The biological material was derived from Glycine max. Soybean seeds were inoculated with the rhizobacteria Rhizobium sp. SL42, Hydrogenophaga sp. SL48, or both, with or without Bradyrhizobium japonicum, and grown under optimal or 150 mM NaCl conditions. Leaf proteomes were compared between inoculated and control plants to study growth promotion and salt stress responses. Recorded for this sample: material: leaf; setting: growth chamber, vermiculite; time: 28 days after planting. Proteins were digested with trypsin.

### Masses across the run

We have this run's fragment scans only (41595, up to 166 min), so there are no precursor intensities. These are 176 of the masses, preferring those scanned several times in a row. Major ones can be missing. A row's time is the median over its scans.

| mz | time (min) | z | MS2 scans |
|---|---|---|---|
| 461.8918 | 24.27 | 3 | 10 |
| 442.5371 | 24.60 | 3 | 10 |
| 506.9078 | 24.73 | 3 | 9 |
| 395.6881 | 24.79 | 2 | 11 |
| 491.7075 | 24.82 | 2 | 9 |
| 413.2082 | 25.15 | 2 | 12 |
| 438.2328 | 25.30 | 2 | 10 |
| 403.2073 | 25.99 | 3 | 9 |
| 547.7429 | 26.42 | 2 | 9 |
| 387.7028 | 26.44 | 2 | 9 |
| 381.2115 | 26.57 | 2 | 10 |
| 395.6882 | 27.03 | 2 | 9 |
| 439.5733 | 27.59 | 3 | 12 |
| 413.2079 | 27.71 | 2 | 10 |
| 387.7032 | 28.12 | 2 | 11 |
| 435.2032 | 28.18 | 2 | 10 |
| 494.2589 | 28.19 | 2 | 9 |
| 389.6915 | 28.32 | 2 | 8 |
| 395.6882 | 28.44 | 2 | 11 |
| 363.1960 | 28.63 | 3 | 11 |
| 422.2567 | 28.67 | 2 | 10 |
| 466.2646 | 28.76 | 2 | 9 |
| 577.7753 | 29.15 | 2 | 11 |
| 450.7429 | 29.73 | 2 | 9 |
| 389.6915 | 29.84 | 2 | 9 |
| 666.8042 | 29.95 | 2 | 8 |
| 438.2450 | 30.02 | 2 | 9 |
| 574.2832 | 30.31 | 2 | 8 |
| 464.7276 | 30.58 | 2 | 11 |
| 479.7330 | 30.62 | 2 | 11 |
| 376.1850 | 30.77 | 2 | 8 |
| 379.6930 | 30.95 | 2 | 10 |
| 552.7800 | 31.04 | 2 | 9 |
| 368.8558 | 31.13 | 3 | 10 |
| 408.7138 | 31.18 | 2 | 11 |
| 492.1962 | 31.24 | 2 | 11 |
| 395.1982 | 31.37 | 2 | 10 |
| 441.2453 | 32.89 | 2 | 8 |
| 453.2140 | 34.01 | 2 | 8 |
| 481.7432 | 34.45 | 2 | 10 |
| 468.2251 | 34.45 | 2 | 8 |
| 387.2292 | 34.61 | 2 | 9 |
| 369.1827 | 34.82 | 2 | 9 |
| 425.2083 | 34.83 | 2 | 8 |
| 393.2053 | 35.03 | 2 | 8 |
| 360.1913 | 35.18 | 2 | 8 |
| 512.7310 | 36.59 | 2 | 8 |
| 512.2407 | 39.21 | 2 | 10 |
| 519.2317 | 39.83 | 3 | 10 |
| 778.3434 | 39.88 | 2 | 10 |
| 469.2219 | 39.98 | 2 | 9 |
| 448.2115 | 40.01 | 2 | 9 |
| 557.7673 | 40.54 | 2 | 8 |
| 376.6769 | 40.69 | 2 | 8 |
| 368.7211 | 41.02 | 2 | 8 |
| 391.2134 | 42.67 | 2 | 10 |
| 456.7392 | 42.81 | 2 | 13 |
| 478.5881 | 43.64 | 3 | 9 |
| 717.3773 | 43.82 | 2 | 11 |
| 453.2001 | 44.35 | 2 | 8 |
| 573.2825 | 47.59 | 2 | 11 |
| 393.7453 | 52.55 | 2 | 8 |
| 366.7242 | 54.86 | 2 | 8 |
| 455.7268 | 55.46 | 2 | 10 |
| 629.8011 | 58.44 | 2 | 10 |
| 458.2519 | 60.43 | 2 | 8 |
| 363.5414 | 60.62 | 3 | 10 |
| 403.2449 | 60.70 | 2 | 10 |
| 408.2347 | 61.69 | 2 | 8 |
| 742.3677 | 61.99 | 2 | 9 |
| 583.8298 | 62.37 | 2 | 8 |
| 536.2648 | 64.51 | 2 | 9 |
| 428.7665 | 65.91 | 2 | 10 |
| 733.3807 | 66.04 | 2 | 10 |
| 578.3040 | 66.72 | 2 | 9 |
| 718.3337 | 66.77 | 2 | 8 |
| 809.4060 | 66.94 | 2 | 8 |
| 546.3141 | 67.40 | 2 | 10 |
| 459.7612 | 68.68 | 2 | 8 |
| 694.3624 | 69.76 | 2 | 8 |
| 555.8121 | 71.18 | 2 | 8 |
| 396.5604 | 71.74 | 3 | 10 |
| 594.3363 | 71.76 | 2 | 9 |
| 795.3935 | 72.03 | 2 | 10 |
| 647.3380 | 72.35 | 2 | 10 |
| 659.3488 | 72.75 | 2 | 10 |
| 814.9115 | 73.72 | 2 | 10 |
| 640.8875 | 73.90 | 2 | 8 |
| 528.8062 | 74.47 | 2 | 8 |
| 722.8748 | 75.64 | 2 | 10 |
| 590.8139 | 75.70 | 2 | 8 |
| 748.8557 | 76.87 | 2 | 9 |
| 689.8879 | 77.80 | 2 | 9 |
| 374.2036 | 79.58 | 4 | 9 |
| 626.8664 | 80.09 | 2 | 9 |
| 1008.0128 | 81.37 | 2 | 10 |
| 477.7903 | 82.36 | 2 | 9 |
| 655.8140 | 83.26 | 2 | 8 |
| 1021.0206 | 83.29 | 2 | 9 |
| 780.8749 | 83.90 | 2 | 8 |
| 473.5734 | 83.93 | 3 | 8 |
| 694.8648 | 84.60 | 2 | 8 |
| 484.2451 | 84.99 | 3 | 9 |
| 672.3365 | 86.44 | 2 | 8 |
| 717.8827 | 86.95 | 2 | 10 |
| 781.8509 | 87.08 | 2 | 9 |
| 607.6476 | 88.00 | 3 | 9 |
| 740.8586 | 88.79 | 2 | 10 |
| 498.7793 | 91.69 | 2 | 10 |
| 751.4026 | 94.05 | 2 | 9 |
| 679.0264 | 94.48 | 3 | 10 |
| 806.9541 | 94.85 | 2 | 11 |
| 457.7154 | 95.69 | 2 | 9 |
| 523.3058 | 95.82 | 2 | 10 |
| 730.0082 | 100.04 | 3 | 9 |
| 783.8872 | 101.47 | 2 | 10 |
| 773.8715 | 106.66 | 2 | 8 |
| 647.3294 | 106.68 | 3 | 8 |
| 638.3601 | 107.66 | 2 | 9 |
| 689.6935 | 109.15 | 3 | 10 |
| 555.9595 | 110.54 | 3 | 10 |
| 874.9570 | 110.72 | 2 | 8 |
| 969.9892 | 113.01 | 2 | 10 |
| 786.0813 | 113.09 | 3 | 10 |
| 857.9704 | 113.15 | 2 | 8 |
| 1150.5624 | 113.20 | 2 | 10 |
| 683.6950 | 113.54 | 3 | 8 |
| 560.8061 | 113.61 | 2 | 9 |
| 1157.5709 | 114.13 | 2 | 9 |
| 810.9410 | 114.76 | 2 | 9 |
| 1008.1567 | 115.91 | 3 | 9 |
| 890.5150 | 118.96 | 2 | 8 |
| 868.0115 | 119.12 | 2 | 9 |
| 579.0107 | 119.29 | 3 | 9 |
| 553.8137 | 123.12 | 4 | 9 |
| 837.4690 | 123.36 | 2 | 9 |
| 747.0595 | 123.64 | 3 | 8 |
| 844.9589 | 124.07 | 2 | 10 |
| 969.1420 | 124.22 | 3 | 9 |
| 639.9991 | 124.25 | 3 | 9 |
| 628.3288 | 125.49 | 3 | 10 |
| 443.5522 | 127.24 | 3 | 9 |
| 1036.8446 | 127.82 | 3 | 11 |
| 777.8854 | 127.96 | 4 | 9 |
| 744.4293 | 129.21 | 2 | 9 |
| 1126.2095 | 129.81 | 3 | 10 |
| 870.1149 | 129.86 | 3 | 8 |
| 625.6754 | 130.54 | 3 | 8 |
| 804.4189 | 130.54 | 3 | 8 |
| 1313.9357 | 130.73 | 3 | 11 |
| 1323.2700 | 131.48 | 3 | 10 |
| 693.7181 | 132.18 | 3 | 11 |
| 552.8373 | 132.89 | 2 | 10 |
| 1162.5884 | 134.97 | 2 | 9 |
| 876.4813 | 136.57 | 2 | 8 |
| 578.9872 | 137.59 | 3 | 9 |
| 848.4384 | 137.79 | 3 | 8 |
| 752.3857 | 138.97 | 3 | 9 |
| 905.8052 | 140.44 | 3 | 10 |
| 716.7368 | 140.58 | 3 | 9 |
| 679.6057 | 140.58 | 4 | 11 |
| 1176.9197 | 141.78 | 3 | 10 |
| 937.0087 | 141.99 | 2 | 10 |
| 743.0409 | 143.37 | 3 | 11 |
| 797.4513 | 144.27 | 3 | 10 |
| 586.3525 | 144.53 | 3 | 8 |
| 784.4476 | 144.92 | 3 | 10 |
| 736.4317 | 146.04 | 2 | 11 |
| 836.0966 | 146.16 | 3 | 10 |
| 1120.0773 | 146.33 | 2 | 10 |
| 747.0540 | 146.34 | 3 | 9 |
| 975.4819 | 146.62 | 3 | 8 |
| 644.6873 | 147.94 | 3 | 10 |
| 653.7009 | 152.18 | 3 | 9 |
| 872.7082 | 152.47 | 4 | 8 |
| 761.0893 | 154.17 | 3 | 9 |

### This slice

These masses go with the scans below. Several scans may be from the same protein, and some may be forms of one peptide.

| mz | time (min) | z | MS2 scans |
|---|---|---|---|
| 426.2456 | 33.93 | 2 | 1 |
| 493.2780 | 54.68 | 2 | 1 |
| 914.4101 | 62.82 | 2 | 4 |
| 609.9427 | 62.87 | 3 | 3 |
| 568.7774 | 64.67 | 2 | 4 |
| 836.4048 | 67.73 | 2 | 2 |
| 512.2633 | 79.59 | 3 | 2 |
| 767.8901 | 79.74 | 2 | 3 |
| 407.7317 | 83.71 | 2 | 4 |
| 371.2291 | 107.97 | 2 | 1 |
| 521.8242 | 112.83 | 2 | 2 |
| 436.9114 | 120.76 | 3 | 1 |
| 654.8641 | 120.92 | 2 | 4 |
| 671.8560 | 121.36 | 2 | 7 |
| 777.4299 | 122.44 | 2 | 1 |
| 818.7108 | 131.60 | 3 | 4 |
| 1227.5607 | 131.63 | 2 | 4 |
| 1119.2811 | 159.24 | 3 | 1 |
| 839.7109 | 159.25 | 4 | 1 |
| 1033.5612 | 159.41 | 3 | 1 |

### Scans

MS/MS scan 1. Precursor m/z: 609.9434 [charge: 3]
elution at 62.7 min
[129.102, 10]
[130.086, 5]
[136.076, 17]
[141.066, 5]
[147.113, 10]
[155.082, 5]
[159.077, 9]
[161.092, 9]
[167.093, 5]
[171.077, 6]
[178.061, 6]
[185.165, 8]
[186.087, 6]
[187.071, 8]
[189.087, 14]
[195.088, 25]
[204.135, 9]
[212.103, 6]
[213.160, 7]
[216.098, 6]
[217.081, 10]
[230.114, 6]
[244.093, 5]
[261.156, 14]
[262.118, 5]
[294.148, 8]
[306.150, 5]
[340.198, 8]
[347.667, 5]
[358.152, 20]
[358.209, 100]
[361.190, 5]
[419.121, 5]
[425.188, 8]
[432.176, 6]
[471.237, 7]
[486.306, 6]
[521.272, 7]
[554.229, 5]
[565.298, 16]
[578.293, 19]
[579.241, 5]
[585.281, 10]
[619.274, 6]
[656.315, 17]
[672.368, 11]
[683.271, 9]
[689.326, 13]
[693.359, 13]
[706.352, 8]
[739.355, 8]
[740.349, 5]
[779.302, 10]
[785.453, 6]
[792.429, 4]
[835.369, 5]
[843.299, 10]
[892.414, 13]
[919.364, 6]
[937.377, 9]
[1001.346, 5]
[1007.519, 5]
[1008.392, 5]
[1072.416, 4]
Possible sequences:
  TSENFANATGEQGYPGGK | 0.99
From: Chlorophyll a-b binding protein, chloroplastic (LOC100500118, I1KUE5)
Assignments:
147.11	y(1)
204.14	y(2)
261.16	y(3)
358.21	y(4)
521.27	y(5)
578.29	y(6)
706.35	y(7)
892.41	y(9)
189.09	b(2)
432.18	b(4)
579.24	b(5)
129.10	y(1)-H2O
130.09	y(1)-NH3
340.20	y(4)-H2O
689.33	y(7)-NH3
171.08	b(2)-H2O
161.09	a(2)
141.07	TG-H2O internal
155.08	PG internal
159.08	TG internal
186.09	AN internal
187.07	GE internal
212.10	PGG internal
216.10	EN-CO internal
217.08	SE internal
230.11	ATG internal
244.09	EN internal
262.12	NF internal
136.08	imm Y
Further peaks fit a co-eluting peptide: GHYLNATAGTC(cam)EEMM(ox)K/3 at m/z 610.26, with b(2) 195.09, y(2) 294.15, b(3) 358.15, y(3) 425.19, b(4) 471.24, y(4) 554.23, b(5) 585.28, b(6) 656.32, y(5) 683.27, y(6) 843.30, y(9) 1072.42

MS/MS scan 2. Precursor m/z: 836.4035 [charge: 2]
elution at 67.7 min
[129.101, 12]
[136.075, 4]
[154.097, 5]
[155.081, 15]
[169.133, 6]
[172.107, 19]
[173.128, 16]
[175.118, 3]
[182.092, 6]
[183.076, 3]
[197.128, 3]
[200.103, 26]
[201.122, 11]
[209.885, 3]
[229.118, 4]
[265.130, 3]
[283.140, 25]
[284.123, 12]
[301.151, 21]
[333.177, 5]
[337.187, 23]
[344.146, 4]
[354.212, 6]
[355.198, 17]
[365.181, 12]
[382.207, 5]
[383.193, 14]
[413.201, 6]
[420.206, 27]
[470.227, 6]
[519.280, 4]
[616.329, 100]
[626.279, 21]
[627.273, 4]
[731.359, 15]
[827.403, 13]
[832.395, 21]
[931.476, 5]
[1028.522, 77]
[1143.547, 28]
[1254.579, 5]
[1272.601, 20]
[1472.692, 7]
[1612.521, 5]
Possible sequences:
  QATVEDPVTDPVSGEK | 0.99
From: V-type proton ATPase subunit a (LOC100783125, I1LJ94)
Assignments:
333.18	y(3)
420.21	y(4)
519.28	y(5)
616.33	y(6)
731.36	y(7)
832.40	y(8)
931.48	y(9)
1028.52	y(10)
1143.55	y(11)
1272.60	y(12)
1472.69	y(14)
200.10	b(2)
301.15	b(3)
129.10	y(1)-H2O
1254.58	y(12)-H2O
182.09	b(2)-H2O
183.08	b(2)-NH3
283.14	b(3)-H2O
284.12	b(3)-NH3
382.21	b(4)-H2O
383.19	b(4)-NH3
626.28	b(6)-H2O
627.27	b(6)-NH3
172.11	a(2)
827.40	parent-H2O++
169.13	PV-CO internal
173.13	TV-CO internal
197.13	PV internal
201.12	TV internal
229.12	VE internal
344.15	VED internal
413.20	DPVT internal
470.23	PVSGE internal

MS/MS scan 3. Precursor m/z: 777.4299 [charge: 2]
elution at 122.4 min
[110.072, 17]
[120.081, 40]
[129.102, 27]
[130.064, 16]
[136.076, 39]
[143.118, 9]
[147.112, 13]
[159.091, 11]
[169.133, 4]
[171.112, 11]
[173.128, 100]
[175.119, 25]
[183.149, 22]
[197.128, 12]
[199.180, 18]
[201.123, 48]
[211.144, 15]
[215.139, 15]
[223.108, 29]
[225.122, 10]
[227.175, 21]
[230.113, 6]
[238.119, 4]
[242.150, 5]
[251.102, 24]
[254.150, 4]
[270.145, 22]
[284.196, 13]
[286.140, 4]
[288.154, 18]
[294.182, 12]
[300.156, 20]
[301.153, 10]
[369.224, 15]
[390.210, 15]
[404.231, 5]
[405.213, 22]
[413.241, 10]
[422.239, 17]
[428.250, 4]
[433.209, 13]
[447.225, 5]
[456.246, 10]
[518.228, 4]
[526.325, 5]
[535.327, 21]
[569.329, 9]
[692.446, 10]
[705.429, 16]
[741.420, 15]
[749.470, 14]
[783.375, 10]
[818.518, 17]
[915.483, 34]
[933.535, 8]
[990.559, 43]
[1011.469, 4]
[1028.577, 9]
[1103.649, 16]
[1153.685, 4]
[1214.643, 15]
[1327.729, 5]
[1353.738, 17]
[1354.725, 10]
Possible sequences:
  SISYLGDLGLIQFK | 0.85
Assignments:
147.11	y(1)
294.18	y(2)
422.24	y(3)
535.33	y(4)
705.43	y(6)
818.52	y(7)
933.54	y(8)
990.56	y(9)
1103.65	y(10)
1353.74	y(12)
201.12	b(2)
288.15	b(3)
129.10	y(1)-H2O
404.23	y(3)-H2O
405.21	y(3)-NH3
270.15	b(3)-H2O
433.21	b(4)-H2O
173.13	a(2)
143.12	LG-CO internal
171.11	LG internal
199.18	LI-CO internal
223.11	SY-CO internal
227.18	LI internal
242.15	IQ internal
251.10	SY internal
284.20	LGL internal
286.14	LGD internal
120.08	imm F
136.08	imm Y

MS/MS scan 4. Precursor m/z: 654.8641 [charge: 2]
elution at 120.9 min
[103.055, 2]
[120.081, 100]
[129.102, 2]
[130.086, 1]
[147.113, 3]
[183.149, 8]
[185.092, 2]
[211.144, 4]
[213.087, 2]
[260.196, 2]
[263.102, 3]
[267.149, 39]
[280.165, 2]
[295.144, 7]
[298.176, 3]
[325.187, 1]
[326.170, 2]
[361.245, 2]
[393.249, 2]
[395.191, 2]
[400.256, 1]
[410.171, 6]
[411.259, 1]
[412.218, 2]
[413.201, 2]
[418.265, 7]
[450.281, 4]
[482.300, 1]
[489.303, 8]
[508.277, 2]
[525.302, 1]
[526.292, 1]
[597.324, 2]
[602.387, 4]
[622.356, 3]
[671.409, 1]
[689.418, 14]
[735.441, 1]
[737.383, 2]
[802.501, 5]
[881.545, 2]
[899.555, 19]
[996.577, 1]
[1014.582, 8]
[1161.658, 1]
Possible sequences:
  FFDPLSLAGTIK | 0.99
From: Chlorophyll a-b binding protein, chloroplastic (LOC100500118, I1KUE5)
Assignments:
147.11	y(1)
260.20	y(2)
361.25	y(3)
418.27	y(4)
489.30	y(5)
602.39	y(6)
689.42	y(7)
802.50	y(8)
899.56	y(9)
450.28	y(9)++
1014.58	y(10)
1161.66	y(11)
295.14	b(2)
410.17	b(3)
129.10	y(1)-H2O
130.09	y(1)-NH3
400.26	y(4)-H2O
671.41	y(7)-H2O
881.55	y(9)-H2O
996.58	y(10)-H2O
267.15	a(2)
183.15	PL-CO internal
185.09	DP-CO internal
211.14	PL internal
213.09	DP internal
263.10	FD internal
280.17	PLS-H2O internal
298.18	PLS internal
326.17	DPL internal
411.26	PLSL internal
413.20	DPLS internal
482.30	PLSLA internal
120.08	imm F

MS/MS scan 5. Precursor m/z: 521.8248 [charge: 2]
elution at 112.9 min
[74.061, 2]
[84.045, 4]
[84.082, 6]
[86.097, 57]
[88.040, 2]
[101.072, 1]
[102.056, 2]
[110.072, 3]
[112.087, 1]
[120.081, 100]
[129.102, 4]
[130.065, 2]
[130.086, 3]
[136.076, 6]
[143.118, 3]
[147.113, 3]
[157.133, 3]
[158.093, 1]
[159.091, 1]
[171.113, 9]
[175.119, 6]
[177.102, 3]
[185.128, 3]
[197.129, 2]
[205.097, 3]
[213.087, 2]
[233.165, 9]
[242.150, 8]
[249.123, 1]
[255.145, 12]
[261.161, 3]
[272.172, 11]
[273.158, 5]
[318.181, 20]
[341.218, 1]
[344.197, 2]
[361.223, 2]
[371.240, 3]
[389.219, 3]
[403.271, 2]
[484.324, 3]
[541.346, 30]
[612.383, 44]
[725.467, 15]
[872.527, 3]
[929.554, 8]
Possible sequences:
  LGFLAGLVPR | 0.99
From: V-type proton ATPase subunit a (LOC100783125, I1LJ94)
Assignments:
175.12	y(1)
272.17	y(2)
371.24	y(3)
484.32	y(4)
541.35	y(5)
612.38	y(6)
725.47	y(7)
872.53	y(8)
929.55	y(9)
171.11	b(2)
318.18	b(3)
158.09	y(1)-NH3
255.15	y(2)-NH3
143.12	a(2)
157.13	LA-CO internal
177.10	GF-CO internal
185.13	LA internal
197.13	VP internal
205.10	GF internal
233.17	FL-CO internal
242.15	LAG internal
261.16	FL internal
341.22	AGLV internal
389.22	GFLA internal
86.10	imm L/I
112.09	imm R-NH3
120.08	imm F

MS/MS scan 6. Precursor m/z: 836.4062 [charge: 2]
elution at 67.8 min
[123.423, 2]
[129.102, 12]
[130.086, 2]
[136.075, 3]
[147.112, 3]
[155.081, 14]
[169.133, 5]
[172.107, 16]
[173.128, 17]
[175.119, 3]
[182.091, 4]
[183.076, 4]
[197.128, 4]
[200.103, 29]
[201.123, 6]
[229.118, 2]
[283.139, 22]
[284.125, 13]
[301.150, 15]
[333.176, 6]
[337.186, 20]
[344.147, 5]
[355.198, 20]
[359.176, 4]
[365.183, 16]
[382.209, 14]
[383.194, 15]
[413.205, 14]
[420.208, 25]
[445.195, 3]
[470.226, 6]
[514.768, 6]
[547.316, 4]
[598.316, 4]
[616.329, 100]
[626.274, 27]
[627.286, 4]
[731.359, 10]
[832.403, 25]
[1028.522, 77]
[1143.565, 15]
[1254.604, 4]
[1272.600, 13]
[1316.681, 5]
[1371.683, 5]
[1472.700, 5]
The same precursor as scan 2 and at about the same time. Recurring here: scan 2's y(4), y(6), y(7), y(8), y(10), y(11), y(12) and y(14).
Possible sequences:
  QATVEDPVTDPVSGEK | 0.99
From: V-type proton ATPase subunit a (LOC100783125, I1LJ94)
Assignments:
147.11	y(1)
333.18	y(3)
420.21	y(4)
616.33	y(6)
731.36	y(7)
832.40	y(8)
1028.52	y(10)
514.77	y(10)++
1143.57	y(11)
1272.60	y(12)
1371.68	y(13)
1472.70	y(14)
200.10	b(2)
301.15	b(3)
129.10	y(1)-H2O
130.09	y(1)-NH3
598.32	y(6)-H2O
1254.60	y(12)-H2O
182.09	b(2)-H2O
183.08	b(2)-NH3
283.14	b(3)-H2O
284.13	b(3)-NH3
382.21	b(4)-H2O
383.19	b(4)-NH3
626.27	b(6)-H2O
172.11	a(2)
169.13	PV-CO internal
173.13	TV-CO internal
197.13	PV internal
201.12	TV internal
229.12	VE internal
344.15	VED internal
413.21	DPVT internal
445.20	TVED internal
470.23	PVSGE internal

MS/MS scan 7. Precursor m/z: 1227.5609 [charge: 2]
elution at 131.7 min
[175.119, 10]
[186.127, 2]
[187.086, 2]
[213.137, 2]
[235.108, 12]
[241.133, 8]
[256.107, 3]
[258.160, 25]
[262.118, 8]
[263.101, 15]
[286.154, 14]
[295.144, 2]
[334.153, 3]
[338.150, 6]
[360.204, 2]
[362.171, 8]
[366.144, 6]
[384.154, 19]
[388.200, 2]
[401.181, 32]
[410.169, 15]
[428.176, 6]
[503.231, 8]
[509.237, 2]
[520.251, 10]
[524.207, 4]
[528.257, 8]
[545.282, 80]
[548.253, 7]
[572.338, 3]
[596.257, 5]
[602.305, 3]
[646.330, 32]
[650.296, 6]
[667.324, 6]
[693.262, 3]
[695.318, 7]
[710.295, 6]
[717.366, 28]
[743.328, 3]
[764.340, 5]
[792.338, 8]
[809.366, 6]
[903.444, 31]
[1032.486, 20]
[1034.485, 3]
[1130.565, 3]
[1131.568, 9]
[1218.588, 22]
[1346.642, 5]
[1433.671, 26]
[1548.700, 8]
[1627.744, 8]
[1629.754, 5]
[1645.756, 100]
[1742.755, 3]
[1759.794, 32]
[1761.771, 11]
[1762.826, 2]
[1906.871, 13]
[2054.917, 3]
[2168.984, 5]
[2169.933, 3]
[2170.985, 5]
Possible sequences:
  WVDFFNPDSQSVEWATPWSR | 0.99
From: Chlorophyll a-b binding protein, chloroplastic (LOC100500118, I1KUE5)
Assignments:
175.12	y(1)
545.28	y(4)
646.33	y(5)
717.37	y(6)
903.44	y(7)
1032.49	y(8)
1131.57	y(9)
1218.59	y(10)
1346.64	y(11)
1433.67	y(12)
1548.70	y(13)
1645.76	y(14)
1759.79	y(15)
1906.87	y(16)
2168.98	y(18)
286.15	b(2)
401.18	b(3)
548.25	b(4)
695.32	b(5)
809.37	b(6)
528.26	y(4)-NH3
1627.74	y(14)-H2O
1742.76	y(15)-NH3
792.34	b(6)-NH3
258.16	a(2)
520.25	a(4)
667.32	a(5)
235.11	DF-CO internal
262.12	FN internal
263.10	DF internal
295.14	FF internal
362.17	VDF internal
410.17	DFF internal
428.18	PDSQ internal
509.24	VDFF internal

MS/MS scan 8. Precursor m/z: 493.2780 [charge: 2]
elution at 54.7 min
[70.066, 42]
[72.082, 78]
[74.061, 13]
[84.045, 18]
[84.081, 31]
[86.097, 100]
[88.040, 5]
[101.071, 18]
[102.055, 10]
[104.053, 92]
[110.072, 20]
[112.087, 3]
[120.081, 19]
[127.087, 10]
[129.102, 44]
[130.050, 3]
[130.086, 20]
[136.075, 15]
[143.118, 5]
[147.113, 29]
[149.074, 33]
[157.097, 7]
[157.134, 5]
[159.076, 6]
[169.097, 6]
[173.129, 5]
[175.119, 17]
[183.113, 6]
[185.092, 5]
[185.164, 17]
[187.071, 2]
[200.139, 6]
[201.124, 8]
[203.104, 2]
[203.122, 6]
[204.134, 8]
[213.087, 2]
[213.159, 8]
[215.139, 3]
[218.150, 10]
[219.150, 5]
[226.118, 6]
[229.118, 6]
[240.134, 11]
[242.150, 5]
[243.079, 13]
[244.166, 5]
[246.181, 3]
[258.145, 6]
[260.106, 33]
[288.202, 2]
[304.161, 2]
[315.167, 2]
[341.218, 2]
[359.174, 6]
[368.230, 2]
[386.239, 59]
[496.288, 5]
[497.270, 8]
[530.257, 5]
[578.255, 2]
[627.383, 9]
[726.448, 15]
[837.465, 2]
Possible sequences:
  MQVLQPAAK | 0.99
From: T-complex protein 1 subunit delta (LOC100786888, I1K5G1)
Assignments:
147.11	y(1)
218.15	y(2)
386.24	y(4)
627.38	y(6)
726.45	y(7)
260.11	b(2)
359.17	b(3)
129.10	y(1)-H2O
130.09	y(1)-NH3
200.14	y(2)-H2O
201.12	y(2)-NH3
368.23	y(4)-H2O
497.27	y(5)-NH3
243.08	b(2)-NH3
169.10	PA internal
185.16	VL-CO internal
213.16	VL internal
226.12	QP internal
240.13	PAA internal
242.15	LQ internal
341.22	QVL internal
70.07	imm P
72.08	imm V
84.05	imm Q-NH3
84.08	imm K-NH3
86.10	imm L/I
101.07	imm Q
104.05	imm M

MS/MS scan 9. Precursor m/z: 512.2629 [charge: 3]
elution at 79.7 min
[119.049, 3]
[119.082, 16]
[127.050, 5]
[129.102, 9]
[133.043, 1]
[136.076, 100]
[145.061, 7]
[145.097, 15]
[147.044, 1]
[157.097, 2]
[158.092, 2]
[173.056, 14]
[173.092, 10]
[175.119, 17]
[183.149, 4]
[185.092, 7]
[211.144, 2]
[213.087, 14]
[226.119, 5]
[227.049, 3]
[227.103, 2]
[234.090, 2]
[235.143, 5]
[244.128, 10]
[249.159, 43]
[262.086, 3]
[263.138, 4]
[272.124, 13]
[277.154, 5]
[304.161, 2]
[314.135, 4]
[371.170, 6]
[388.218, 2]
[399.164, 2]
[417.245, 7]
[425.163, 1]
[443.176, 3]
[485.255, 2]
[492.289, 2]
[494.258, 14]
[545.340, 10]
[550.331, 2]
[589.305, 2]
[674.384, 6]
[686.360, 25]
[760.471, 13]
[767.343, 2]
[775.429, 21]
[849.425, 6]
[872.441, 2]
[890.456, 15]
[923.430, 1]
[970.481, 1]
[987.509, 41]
Possible sequences:
  DGVYIPDTEKLER | 0.99
From: Chlorophyll a-b binding protein, chloroplastic (LOC100500118, I1KUE5)
Assignments:
175.12	y(1)
304.16	y(2)
417.25	y(3)
545.34	y(4)
674.38	y(5)
775.43	y(6)
388.22	y(6)++
890.46	y(7)
987.51	y(8)
494.26	y(8)++
173.06	b(2)
272.12	b(3)
158.09	y(1)-NH3
872.44	y(7)-H2O
970.48	y(8)-NH3
485.26	y(8)-H2O++
145.06	a(2)
244.13	a(3)
129.10	GV-CO internal
157.10	GV internal
183.15	IP-CO internal
185.09	PD-CO internal
211.14	IP internal
213.09	PD internal
235.14	VY-CO internal
249.16	YI-CO internal
263.14	VY internal
277.15	YI internal
314.14	PDT internal
443.18	PDTE internal
136.08	imm Y

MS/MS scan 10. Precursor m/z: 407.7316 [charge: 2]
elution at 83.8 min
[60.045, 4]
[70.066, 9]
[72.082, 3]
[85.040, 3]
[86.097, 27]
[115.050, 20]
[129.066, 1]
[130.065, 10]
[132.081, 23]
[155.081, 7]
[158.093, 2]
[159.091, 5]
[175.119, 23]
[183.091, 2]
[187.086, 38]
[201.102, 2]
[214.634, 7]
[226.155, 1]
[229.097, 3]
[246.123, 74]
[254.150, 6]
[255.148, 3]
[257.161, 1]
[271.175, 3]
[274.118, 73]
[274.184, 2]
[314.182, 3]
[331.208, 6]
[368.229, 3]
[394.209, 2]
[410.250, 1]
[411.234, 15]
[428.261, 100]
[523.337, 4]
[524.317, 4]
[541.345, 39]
Possible sequences:
  SWLPGVR | 0.99
From: Chlorophyll a-b binding protein, chloroplastic (LOC100500118, I1KUE5)
Assignments:
175.12	y(1)
274.18	y(2)
331.21	y(3)
428.26	y(4)
214.63	y(4)++
541.35	y(5)
271.18	y(5)++
274.12	b(2)
158.09	y(1)-NH3
257.16	y(2)-NH3
314.18	y(3)-NH3
410.25	y(4)-H2O
411.23	y(4)-NH3
524.32	y(5)-NH3
60.05	a(1)
246.12	a(2)
155.08	PG internal
254.15	PGV internal
70.07	imm P
72.08	imm V
86.10	imm L/I
159.09	imm W

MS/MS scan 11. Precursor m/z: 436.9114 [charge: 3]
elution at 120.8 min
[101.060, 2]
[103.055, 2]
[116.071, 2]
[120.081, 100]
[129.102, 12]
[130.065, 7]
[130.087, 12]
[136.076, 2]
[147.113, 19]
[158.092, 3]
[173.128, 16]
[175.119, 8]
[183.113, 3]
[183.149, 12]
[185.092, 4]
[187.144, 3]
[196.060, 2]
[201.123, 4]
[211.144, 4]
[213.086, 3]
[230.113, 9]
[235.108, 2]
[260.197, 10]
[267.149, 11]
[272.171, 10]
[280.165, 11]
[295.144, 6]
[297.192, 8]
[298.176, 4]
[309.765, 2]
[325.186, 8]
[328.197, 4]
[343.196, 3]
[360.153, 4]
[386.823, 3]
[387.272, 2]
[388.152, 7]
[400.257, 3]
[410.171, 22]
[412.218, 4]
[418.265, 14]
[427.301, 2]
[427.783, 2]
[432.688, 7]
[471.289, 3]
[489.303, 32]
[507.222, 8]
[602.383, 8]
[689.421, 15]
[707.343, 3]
Same neutral mass as scan 4, at another charge and at about the same time. Shared peaks include that scan's b(2), b(3), y(1), y(2), y(4), y(5), y(6) and y(7).
Possible sequences:
  FFDPLSLAGTIK | 0.99
From: Chlorophyll a-b binding protein, chloroplastic (LOC100500118, I1KUE5)
Assignments:
147.11	y(1)
260.20	y(2)
418.27	y(4)
489.30	y(5)
602.38	y(6)
689.42	y(7)
295.14	b(2)
410.17	b(3)
507.22	b(4)
707.34	b(6)
129.10	y(1)-H2O
130.09	y(1)-NH3
400.26	y(4)-H2O
201.12	y(4)-NH3++
471.29	y(5)-H2O
267.15	a(2)
183.15	PL-CO internal
185.09	DP-CO internal
211.14	PL internal
213.09	DP internal
230.11	AGT internal
280.17	PLS-H2O internal
298.18	PLS internal
343.20	LAGT internal
360.15	FDP internal
120.08	imm F

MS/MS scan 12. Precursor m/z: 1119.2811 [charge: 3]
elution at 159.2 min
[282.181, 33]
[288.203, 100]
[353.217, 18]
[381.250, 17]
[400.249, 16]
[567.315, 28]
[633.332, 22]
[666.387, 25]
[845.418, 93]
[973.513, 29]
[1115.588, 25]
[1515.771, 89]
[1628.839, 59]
Possible sequences:
  VVSQYSTLLAPLAVDAVLSVVDAAKPDMVDLR | 0.60
From: T-complex protein 1 subunit delta (LOC100786888, I1K5G1), if the peptide is right
Assignments:
288.20	y(2)
633.33	y(5)
845.42	y(7)
973.51	y(8)
1115.59	y(10)
1515.77	y(14)
282.18	LAP internal
353.22	APLA internal
381.25	PLAV internal
567.32	PLAVDA internal

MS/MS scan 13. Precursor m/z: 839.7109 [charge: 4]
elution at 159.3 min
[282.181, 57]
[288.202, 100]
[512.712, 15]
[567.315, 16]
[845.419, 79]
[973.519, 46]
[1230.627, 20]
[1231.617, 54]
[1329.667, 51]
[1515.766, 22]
Possible sequences:
  VVSQYSTLLAPLAVDAVLSVVDAAKPDMVDLR | 0.60
From: T-complex protein 1 subunit delta (LOC100786888, I1K5G1), if the peptide is right
Assignments:
288.20	y(2)
845.42	y(7)
973.52	y(8)
1230.63	y(11)
1329.67	y(12)
1515.77	y(14)
282.18	LAP internal
567.32	PLAVDA internal

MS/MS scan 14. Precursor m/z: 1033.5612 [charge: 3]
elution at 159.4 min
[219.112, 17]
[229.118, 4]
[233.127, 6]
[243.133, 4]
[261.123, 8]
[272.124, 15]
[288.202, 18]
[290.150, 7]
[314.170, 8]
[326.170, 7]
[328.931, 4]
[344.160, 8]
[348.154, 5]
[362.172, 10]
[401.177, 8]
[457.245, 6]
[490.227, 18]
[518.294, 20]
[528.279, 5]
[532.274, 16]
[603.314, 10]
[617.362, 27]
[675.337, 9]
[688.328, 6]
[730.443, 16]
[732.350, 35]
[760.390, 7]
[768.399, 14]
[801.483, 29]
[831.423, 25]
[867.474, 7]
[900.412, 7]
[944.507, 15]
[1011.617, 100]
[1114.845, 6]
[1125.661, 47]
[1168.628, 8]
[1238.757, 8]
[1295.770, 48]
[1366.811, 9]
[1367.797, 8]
Possible sequences:
  AFAEALEVIPYTLAENAGLNPIAIVTELR | 0.99
From: T-complex protein 1 subunit delta (LOC100786888, I1K5G1)
Assignments:
288.20	y(2)
518.29	y(4)
617.36	y(5)
730.44	y(6)
801.48	y(7)
1011.62	y(9)
1125.66	y(10)
1238.76	y(11)
1295.77	y(12)
1366.81	y(13)
219.11	b(2)
290.15	b(3)
490.23	b(5)
603.31	b(6)
732.35	b(7)
831.42	b(8)
944.51	b(9)
401.18	b(4)-H2O
229.12	EV internal
233.13	PY-CO internal
243.13	LE internal
261.12	PY internal
272.12	AEA internal
314.17	EAL internal
344.16	PYT-H2O internal
348.15	FAE internal
362.17	PYT internal
675.34	PYTLAE internal

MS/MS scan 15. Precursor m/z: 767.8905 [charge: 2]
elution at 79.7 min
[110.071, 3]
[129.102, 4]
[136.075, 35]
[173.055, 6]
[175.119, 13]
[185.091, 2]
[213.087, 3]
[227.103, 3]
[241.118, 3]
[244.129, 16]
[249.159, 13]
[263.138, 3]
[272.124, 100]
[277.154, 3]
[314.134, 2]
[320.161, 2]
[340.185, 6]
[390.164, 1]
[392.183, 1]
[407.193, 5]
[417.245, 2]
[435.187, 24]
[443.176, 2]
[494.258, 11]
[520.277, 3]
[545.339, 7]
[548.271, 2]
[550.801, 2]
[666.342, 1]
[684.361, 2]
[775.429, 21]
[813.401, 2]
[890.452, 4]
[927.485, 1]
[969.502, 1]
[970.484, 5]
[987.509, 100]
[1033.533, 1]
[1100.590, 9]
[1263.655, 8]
Same neutral mass as scan 9, at another charge and at about the same time. Recurring here: that scan's b(3), y(1), y(3), y(4), y(6), y(7), y(8) and y(8)++.
Possible sequences:
  DGVYIPDTEKLER | 0.99
From: Chlorophyll a-b binding protein, chloroplastic (LOC100500118, I1KUE5)
Assignments:
175.12	y(1)
417.25	y(3)
545.34	y(4)
775.43	y(6)
890.45	y(7)
987.51	y(8)
494.26	y(8)++
1100.59	y(9)
550.80	y(9)++
1263.66	y(10)
173.06	b(2)
272.12	b(3)
435.19	b(4)
548.27	b(5)
969.50	y(8)-H2O
970.48	y(8)-NH3
244.13	a(3)
407.19	a(4)
520.28	a(5)
185.09	PD-CO internal
213.09	PD internal
249.16	YI-CO internal
263.14	VY internal
277.15	YI internal
314.13	PDT internal
320.16	GVY internal
443.18	PDTE internal
136.08	imm Y

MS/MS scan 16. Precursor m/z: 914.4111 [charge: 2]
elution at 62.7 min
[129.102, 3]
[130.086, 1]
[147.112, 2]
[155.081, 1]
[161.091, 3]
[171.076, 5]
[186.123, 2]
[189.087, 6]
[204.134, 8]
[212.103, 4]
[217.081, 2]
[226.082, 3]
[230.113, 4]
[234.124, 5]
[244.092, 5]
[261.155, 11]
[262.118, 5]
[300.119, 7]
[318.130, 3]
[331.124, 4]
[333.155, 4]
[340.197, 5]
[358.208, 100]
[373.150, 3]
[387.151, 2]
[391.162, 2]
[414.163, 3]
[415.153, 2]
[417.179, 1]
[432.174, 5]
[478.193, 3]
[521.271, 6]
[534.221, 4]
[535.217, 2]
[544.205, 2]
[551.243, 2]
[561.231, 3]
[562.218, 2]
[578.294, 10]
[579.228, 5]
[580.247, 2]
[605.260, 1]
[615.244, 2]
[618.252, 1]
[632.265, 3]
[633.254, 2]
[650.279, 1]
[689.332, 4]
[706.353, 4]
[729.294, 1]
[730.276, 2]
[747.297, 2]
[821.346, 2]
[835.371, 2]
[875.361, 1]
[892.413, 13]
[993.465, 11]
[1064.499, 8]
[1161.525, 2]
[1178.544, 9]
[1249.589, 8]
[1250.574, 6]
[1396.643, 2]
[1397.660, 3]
The same neutral mass as scan 1, at another charge and at about the same time. The peaks in common include that scan's y(1), y(2), y(3), y(4), y(5), y(6), y(7) and y(9).
Possible sequences:
  TSENFANATGEQGYPGGK | 0.99
From: Chlorophyll a-b binding protein, chloroplastic (LOC100500118, I1KUE5)
Assignments:
147.11	y(1)
204.13	y(2)
261.16	y(3)
358.21	y(4)
521.27	y(5)
578.29	y(6)
706.35	y(7)
892.41	y(9)
993.47	y(10)
1064.50	y(11)
1178.54	y(12)
1249.59	y(13)
1396.64	y(14)
189.09	b(2)
318.13	b(3)
432.17	b(4)
650.28	b(6)
129.10	y(1)-H2O
130.09	y(1)-NH3
186.12	y(2)-H2O
340.20	y(4)-H2O
689.33	y(7)-NH3
1161.53	y(12)-NH3
171.08	b(2)-H2O
300.12	b(3)-H2O
414.16	b(4)-H2O
561.23	b(5)-H2O
562.22	b(5)-NH3
632.27	b(6)-H2O
633.25	b(6)-NH3
747.30	b(7)-NH3
161.09	a(2)
155.08	PG internal
212.10	PGG internal
217.08	SE internal
226.08	EN-H2O internal
230.11	ATG internal
234.12	NF-CO internal
244.09	EN internal
262.12	NF internal
331.12	SEN internal
333.16	NFA internal
373.15	ENF-H2O internal
391.16	ENF internal
478.19	SENF internal

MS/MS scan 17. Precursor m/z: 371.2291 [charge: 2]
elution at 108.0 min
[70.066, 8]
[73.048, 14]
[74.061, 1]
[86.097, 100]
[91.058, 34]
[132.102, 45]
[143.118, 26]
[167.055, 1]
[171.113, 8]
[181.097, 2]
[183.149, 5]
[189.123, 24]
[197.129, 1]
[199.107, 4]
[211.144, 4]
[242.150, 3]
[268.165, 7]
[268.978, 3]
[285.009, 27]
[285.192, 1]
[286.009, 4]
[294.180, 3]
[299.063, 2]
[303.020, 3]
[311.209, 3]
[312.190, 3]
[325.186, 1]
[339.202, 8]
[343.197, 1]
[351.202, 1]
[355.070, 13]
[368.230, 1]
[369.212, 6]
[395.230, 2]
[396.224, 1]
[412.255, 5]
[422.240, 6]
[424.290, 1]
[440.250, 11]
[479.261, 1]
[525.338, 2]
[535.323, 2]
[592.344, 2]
Possible sequences:
  TPLGALGL | 0.99
From: Chlorophyll a-b binding protein, chloroplastic (LOC100500118, I1KUE5)
Assignments:
132.10	y(1)
189.12	y(2)
199.11	b(2)
312.19	b(3)
369.21	b(4)
440.25	b(5)
181.10	b(2)-H2O
294.18	b(3)-H2O
351.20	b(4)-H2O
422.24	b(5)-H2O
535.32	b(6)-H2O
592.34	b(7)-H2O
74.06	a(1)
171.11	a(2)
412.26	a(5)
183.15	PL-CO internal
211.14	PL internal
242.15	LGA internal
268.17	PLG internal
339.20	PLGA internal
70.07	imm P
86.10	imm L/I

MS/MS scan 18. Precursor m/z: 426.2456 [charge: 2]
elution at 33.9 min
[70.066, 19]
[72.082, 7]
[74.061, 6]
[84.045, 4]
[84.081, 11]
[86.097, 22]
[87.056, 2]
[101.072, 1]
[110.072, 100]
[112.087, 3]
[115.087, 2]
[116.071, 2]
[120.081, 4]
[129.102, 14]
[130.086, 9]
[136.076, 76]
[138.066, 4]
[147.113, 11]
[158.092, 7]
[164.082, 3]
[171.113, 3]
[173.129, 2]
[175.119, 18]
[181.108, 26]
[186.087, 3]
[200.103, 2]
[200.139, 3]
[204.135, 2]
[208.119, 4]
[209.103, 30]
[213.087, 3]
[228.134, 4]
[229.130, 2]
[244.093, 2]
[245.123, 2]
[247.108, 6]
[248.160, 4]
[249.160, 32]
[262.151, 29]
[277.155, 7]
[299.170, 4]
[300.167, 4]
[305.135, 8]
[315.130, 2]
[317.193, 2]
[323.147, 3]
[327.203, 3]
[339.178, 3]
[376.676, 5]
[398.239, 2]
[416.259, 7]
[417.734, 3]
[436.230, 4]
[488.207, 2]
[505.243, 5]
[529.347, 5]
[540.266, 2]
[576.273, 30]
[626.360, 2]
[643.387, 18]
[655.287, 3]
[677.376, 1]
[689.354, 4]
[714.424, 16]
Possible sequences:
  HANIVAAR | 0.99
From: T-complex protein 1 subunit delta (LOC100786888, I1K5G1)
Assignments:
175.12	y(1)
317.19	y(3)
416.26	y(4)
529.35	y(5)
643.39	y(6)
714.42	y(7)
209.10	b(2)
323.15	b(3)
436.23	b(4)
677.38	b(7)
158.09	y(1)-NH3
229.13	y(2)-NH3
300.17	y(3)-NH3
626.36	y(6)-NH3
305.14	b(3)-H2O
181.11	a(2)
417.73	parent-NH3++
171.11	VA internal
186.09	AN internal
200.14	NI-CO internal
228.13	NI internal
299.17	ANI internal
327.20	NIV internal
398.24	ANIV internal
72.08	imm V
86.10	imm L/I
87.06	imm N
110.07	imm H
112.09	imm R-NH3

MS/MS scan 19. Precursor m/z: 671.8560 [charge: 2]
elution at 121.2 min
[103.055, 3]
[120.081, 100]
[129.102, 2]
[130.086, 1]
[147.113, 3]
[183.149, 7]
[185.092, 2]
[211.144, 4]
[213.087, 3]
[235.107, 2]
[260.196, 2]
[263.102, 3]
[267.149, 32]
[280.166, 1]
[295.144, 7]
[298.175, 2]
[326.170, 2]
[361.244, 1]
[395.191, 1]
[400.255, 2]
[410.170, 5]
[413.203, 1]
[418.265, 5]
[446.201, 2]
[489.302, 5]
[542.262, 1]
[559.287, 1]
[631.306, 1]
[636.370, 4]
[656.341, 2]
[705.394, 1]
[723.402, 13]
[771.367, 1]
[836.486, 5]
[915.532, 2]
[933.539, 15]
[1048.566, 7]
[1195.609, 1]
Possible sequences:
  FFDPLSFAGTIK | 0.99
From: a variant or close relative of Chlorophyll a-b binding protein, chloroplastic (LOC100500118, I1KUE5)
Assignments:
147.11	y(1)
260.20	y(2)
361.24	y(3)
418.27	y(4)
489.30	y(5)
636.37	y(6)
723.40	y(7)
836.49	y(8)
933.54	y(9)
1048.57	y(10)
295.14	b(2)
410.17	b(3)
129.10	y(1)-H2O
130.09	y(1)-NH3
400.26	y(4)-H2O
705.39	y(7)-H2O
915.53	y(9)-H2O
267.15	a(2)
183.15	PL-CO internal
185.09	DP-CO internal
211.14	PL internal
213.09	DP internal
235.11	SF internal
263.10	FD internal
280.17	PLS-H2O internal
298.18	PLS internal
326.17	DPL internal
413.20	DPLS internal
120.08	imm F

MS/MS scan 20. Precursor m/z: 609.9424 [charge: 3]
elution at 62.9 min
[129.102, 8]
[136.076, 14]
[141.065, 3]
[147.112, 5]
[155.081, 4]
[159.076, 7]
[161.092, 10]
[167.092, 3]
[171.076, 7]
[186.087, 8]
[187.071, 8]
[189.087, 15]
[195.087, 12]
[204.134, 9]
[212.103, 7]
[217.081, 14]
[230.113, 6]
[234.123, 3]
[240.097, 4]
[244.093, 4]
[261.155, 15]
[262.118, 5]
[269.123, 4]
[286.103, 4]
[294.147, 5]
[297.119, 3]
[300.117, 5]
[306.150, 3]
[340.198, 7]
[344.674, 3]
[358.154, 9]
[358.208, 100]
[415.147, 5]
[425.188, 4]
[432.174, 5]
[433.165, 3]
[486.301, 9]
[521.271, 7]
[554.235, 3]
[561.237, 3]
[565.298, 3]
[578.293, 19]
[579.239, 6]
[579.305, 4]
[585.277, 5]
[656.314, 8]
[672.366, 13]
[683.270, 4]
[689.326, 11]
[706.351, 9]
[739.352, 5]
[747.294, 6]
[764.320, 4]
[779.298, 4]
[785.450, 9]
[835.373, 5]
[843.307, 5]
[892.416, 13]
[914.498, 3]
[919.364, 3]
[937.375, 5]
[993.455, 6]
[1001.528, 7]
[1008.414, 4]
The same neutral mass as scan 16, in a different charge state and at about the same time. Recurring here: scan 16's y(2), y(3), y(4), y(5), y(6), y(7), y(9) and y(10).
Possible sequences:
  TSENFANATGEQGYPGGK | 0.99
From: Chlorophyll a-b binding protein, chloroplastic (LOC100500118, I1KUE5)
Assignments:
147.11	y(1)
204.13	y(2)
261.16	y(3)
358.21	y(4)
521.27	y(5)
578.29	y(6)
706.35	y(7)
892.42	y(9)
993.46	y(10)
189.09	b(2)
432.17	b(4)
579.24	b(5)
764.32	b(7)
129.10	y(1)-H2O
340.20	y(4)-H2O
689.33	y(7)-NH3
171.08	b(2)-H2O
300.12	b(3)-H2O
415.15	b(4)-NH3
747.29	b(7)-NH3
161.09	a(2)
141.07	TG-H2O internal
155.08	PG internal
159.08	TG internal
186.09	AN internal
187.07	GE internal
212.10	PGG internal
217.08	SE internal
230.11	ATG internal
234.12	NF-CO internal
244.09	EN internal
262.12	NF internal
136.08	imm Y
Further peaks fit a co-eluting peptide: GHYLNATAGTC(cam)EEMM(ox)K/3 at m/z 610.26, with b(2) 195.09, y(2) 294.15, b(3) 358.15, y(3) 425.19, b(5) 585.28, b(6) 656.31, y(5) 683.27, y(6) 843.31

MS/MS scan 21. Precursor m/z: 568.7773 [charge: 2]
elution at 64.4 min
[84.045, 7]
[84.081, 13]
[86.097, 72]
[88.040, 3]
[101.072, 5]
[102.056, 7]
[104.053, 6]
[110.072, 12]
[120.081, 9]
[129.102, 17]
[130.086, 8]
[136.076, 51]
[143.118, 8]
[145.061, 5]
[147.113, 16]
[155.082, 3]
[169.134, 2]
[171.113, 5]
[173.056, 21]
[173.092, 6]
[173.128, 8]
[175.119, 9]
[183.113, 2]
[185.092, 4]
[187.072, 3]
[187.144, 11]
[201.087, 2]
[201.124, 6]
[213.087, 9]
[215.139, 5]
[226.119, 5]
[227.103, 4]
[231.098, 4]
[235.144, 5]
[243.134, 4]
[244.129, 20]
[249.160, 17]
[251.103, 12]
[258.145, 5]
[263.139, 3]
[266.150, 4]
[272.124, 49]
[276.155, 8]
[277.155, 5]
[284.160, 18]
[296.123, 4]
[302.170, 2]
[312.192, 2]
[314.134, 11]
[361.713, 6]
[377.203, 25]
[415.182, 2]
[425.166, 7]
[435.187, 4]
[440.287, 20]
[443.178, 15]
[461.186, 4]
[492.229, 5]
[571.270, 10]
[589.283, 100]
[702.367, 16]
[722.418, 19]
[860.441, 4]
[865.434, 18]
Against scan 15, this peptide measures about 398.23 Da lighter. Shared peaks include that scan's b(2), b(3) and b(4). Shifted by that mass: scan 15's y(4) to 147.11 (y(1) here), y(6) to 377.20 (y(3) here), y(7) to 492.23 (y(4) here), y(8) to 589.28 (y(5) here), y(9) to 702.37 (y(6) here).
Possible sequences:
  DGVYIPDTEK | 0.99
From: Chlorophyll a-b binding protein, chloroplastic (LOC100500118, I1KUE5)
Assignments:
147.11	y(1)
276.16	y(2)
377.20	y(3)
492.23	y(4)
589.28	y(5)
702.37	y(6)
865.43	y(7)
173.06	b(2)
272.12	b(3)
435.19	b(4)
129.10	y(1)-H2O
130.09	y(1)-NH3
258.15	y(2)-H2O
571.27	y(5)-H2O
88.04	a(1)
145.06	a(2)
244.13	a(3)
185.09	PD-CO internal
213.09	PD internal
231.10	TE internal
235.14	VY-CO internal
249.16	YI-CO internal
263.14	VY internal
277.16	YI internal
296.12	PDT-H2O internal
314.13	PDT internal
443.18	PDTE internal
84.05	imm E-H2O
84.08	imm K-NH3
86.10	imm L/I
102.06	imm E
136.08	imm Y

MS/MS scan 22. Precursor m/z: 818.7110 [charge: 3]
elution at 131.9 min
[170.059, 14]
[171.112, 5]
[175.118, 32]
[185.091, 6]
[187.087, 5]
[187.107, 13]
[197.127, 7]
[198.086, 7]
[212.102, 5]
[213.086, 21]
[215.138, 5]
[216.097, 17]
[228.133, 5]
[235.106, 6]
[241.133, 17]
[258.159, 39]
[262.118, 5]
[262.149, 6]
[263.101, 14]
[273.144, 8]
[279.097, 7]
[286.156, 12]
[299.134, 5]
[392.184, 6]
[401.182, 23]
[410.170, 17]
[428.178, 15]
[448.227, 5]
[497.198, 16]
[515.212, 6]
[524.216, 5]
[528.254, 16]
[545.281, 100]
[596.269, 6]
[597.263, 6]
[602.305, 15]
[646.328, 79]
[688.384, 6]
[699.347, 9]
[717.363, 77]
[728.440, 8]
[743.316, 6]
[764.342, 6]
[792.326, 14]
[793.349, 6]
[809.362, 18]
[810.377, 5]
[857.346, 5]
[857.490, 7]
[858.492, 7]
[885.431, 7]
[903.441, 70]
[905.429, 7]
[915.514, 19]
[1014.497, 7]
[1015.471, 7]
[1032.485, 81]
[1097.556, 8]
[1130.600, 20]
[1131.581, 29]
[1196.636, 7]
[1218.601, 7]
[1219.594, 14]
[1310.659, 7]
The same neutral mass as scan 7, at another charge and at about the same time. Shared peaks include scan 7's b(6), y(1), y(4), y(5), y(6), y(7), y(8) and y(10).
Possible sequences:
  WVDFFNPDSQSVEWATPWSR | 0.99
From: Chlorophyll a-b binding protein, chloroplastic (LOC100500118, I1KUE5)
Assignments:
175.12	y(1)
262.15	y(2)
448.23	y(3)
545.28	y(4)
273.14	y(4)++
646.33	y(5)
717.36	y(6)
903.44	y(7)
1032.49	y(8)
1218.60	y(10)
286.16	b(2)
401.18	b(3)
809.36	b(6)
528.25	y(4)-NH3
699.35	y(6)-H2O
885.43	y(7)-H2O
1015.47	y(8)-NH3
792.33	b(6)-NH3
258.16	a(2)
185.09	PD-CO internal
187.11	SV internal
198.09	SQ-H2O internal
212.10	NP internal
213.09	PD internal
216.10	SQ internal
235.11	DF-CO internal
262.12	FN internal
263.10	DF internal
410.17	DFF internal
428.18	PDSQ internal

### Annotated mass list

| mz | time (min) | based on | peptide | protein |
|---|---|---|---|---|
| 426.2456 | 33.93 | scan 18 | HANIVAAR | T-complex protein 1 subunit delta (I1K5G1) |
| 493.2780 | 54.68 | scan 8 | MQVLQPAAK | T-complex protein 1 subunit delta (I1K5G1) |
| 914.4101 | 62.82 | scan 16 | TSENFANATGEQGYPGGK | Chlorophyll a-b binding protein, chloroplastic (I1KUE5) |
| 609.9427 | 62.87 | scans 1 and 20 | TSENFANATGEQGYPGGK | Chlorophyll a-b binding protein, chloroplastic (I1KUE5) |
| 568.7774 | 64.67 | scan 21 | DGVYIPDTEK | Chlorophyll a-b binding protein, chloroplastic (I1KUE5) |
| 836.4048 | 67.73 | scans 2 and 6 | QATVEDPVTDPVSGEK | V-type proton ATPase subunit a (I1LJ94) |
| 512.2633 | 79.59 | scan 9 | DGVYIPDTEKLER | Chlorophyll a-b binding protein, chloroplastic (I1KUE5) |
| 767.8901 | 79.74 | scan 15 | DGVYIPDTEKLER | Chlorophyll a-b binding protein, chloroplastic (I1KUE5) |
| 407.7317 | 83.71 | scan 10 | SWLPGVR | Chlorophyll a-b binding protein, chloroplastic (I1KUE5) |
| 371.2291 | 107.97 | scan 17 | TPLGALGL | Chlorophyll a-b binding protein, chloroplastic (I1KUE5) |
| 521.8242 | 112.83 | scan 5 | LGFLAGLVPR | V-type proton ATPase subunit a (I1LJ94) |
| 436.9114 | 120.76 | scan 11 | FFDPLSLAGTIK | Chlorophyll a-b binding protein, chloroplastic (I1KUE5) |
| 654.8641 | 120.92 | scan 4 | FFDPLSLAGTIK | Chlorophyll a-b binding protein, chloroplastic (I1KUE5) |
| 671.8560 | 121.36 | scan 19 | FFDPLSFAGTIK | a variant or close relative of Chlorophyll a-b binding protein, chloroplastic (I1KUE5) |
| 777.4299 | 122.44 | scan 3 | SISYLGDLGLIQFK | - |
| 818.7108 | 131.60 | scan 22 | WVDFFNPDSQSVEWATPWSR | Chlorophyll a-b binding protein, chloroplastic (I1KUE5) |
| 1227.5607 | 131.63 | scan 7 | WVDFFNPDSQSVEWATPWSR | Chlorophyll a-b binding protein, chloroplastic (I1KUE5) |
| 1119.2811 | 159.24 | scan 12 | VVSQYSTLLAPLAVDAVLSVVDAAKPDMVDLR (uncertain) | T-complex protein 1 subunit delta (I1K5G1), if the peptide is right |
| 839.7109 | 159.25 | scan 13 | VVSQYSTLLAPLAVDAVLSVVDAAKPDMVDLR (uncertain) | T-complex protein 1 subunit delta (I1K5G1), if the peptide is right |
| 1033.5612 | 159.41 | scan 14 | AFAEALEVIPYTLAENAGLNPIAIVTELR | T-complex protein 1 subunit delta (I1K5G1) |

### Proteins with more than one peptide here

- Scans 1, 4, 7, 9, 10, 11, 15, 16, 17, 19, 20, 21 and 22: 8 peptides of Chlorophyll a-b binding protein, chloroplastic (LOC100500118, I1KUE5) or of its close relatives.
- Scans 2, 5 and 6: 2 peptides of V-type proton ATPase subunit a (LOC100783125, I1LJ94). These scans cover residues 190-199 and 221-236 of its 818 residues.
- Scans 8, 14 and 18: 3 peptides of T-complex protein 1 subunit delta (LOC100786888, I1K5G1). These scans cover residues 28-35, 74-82 and 447-475 of its 533 residues. Scans 12 and 13 may belong here too.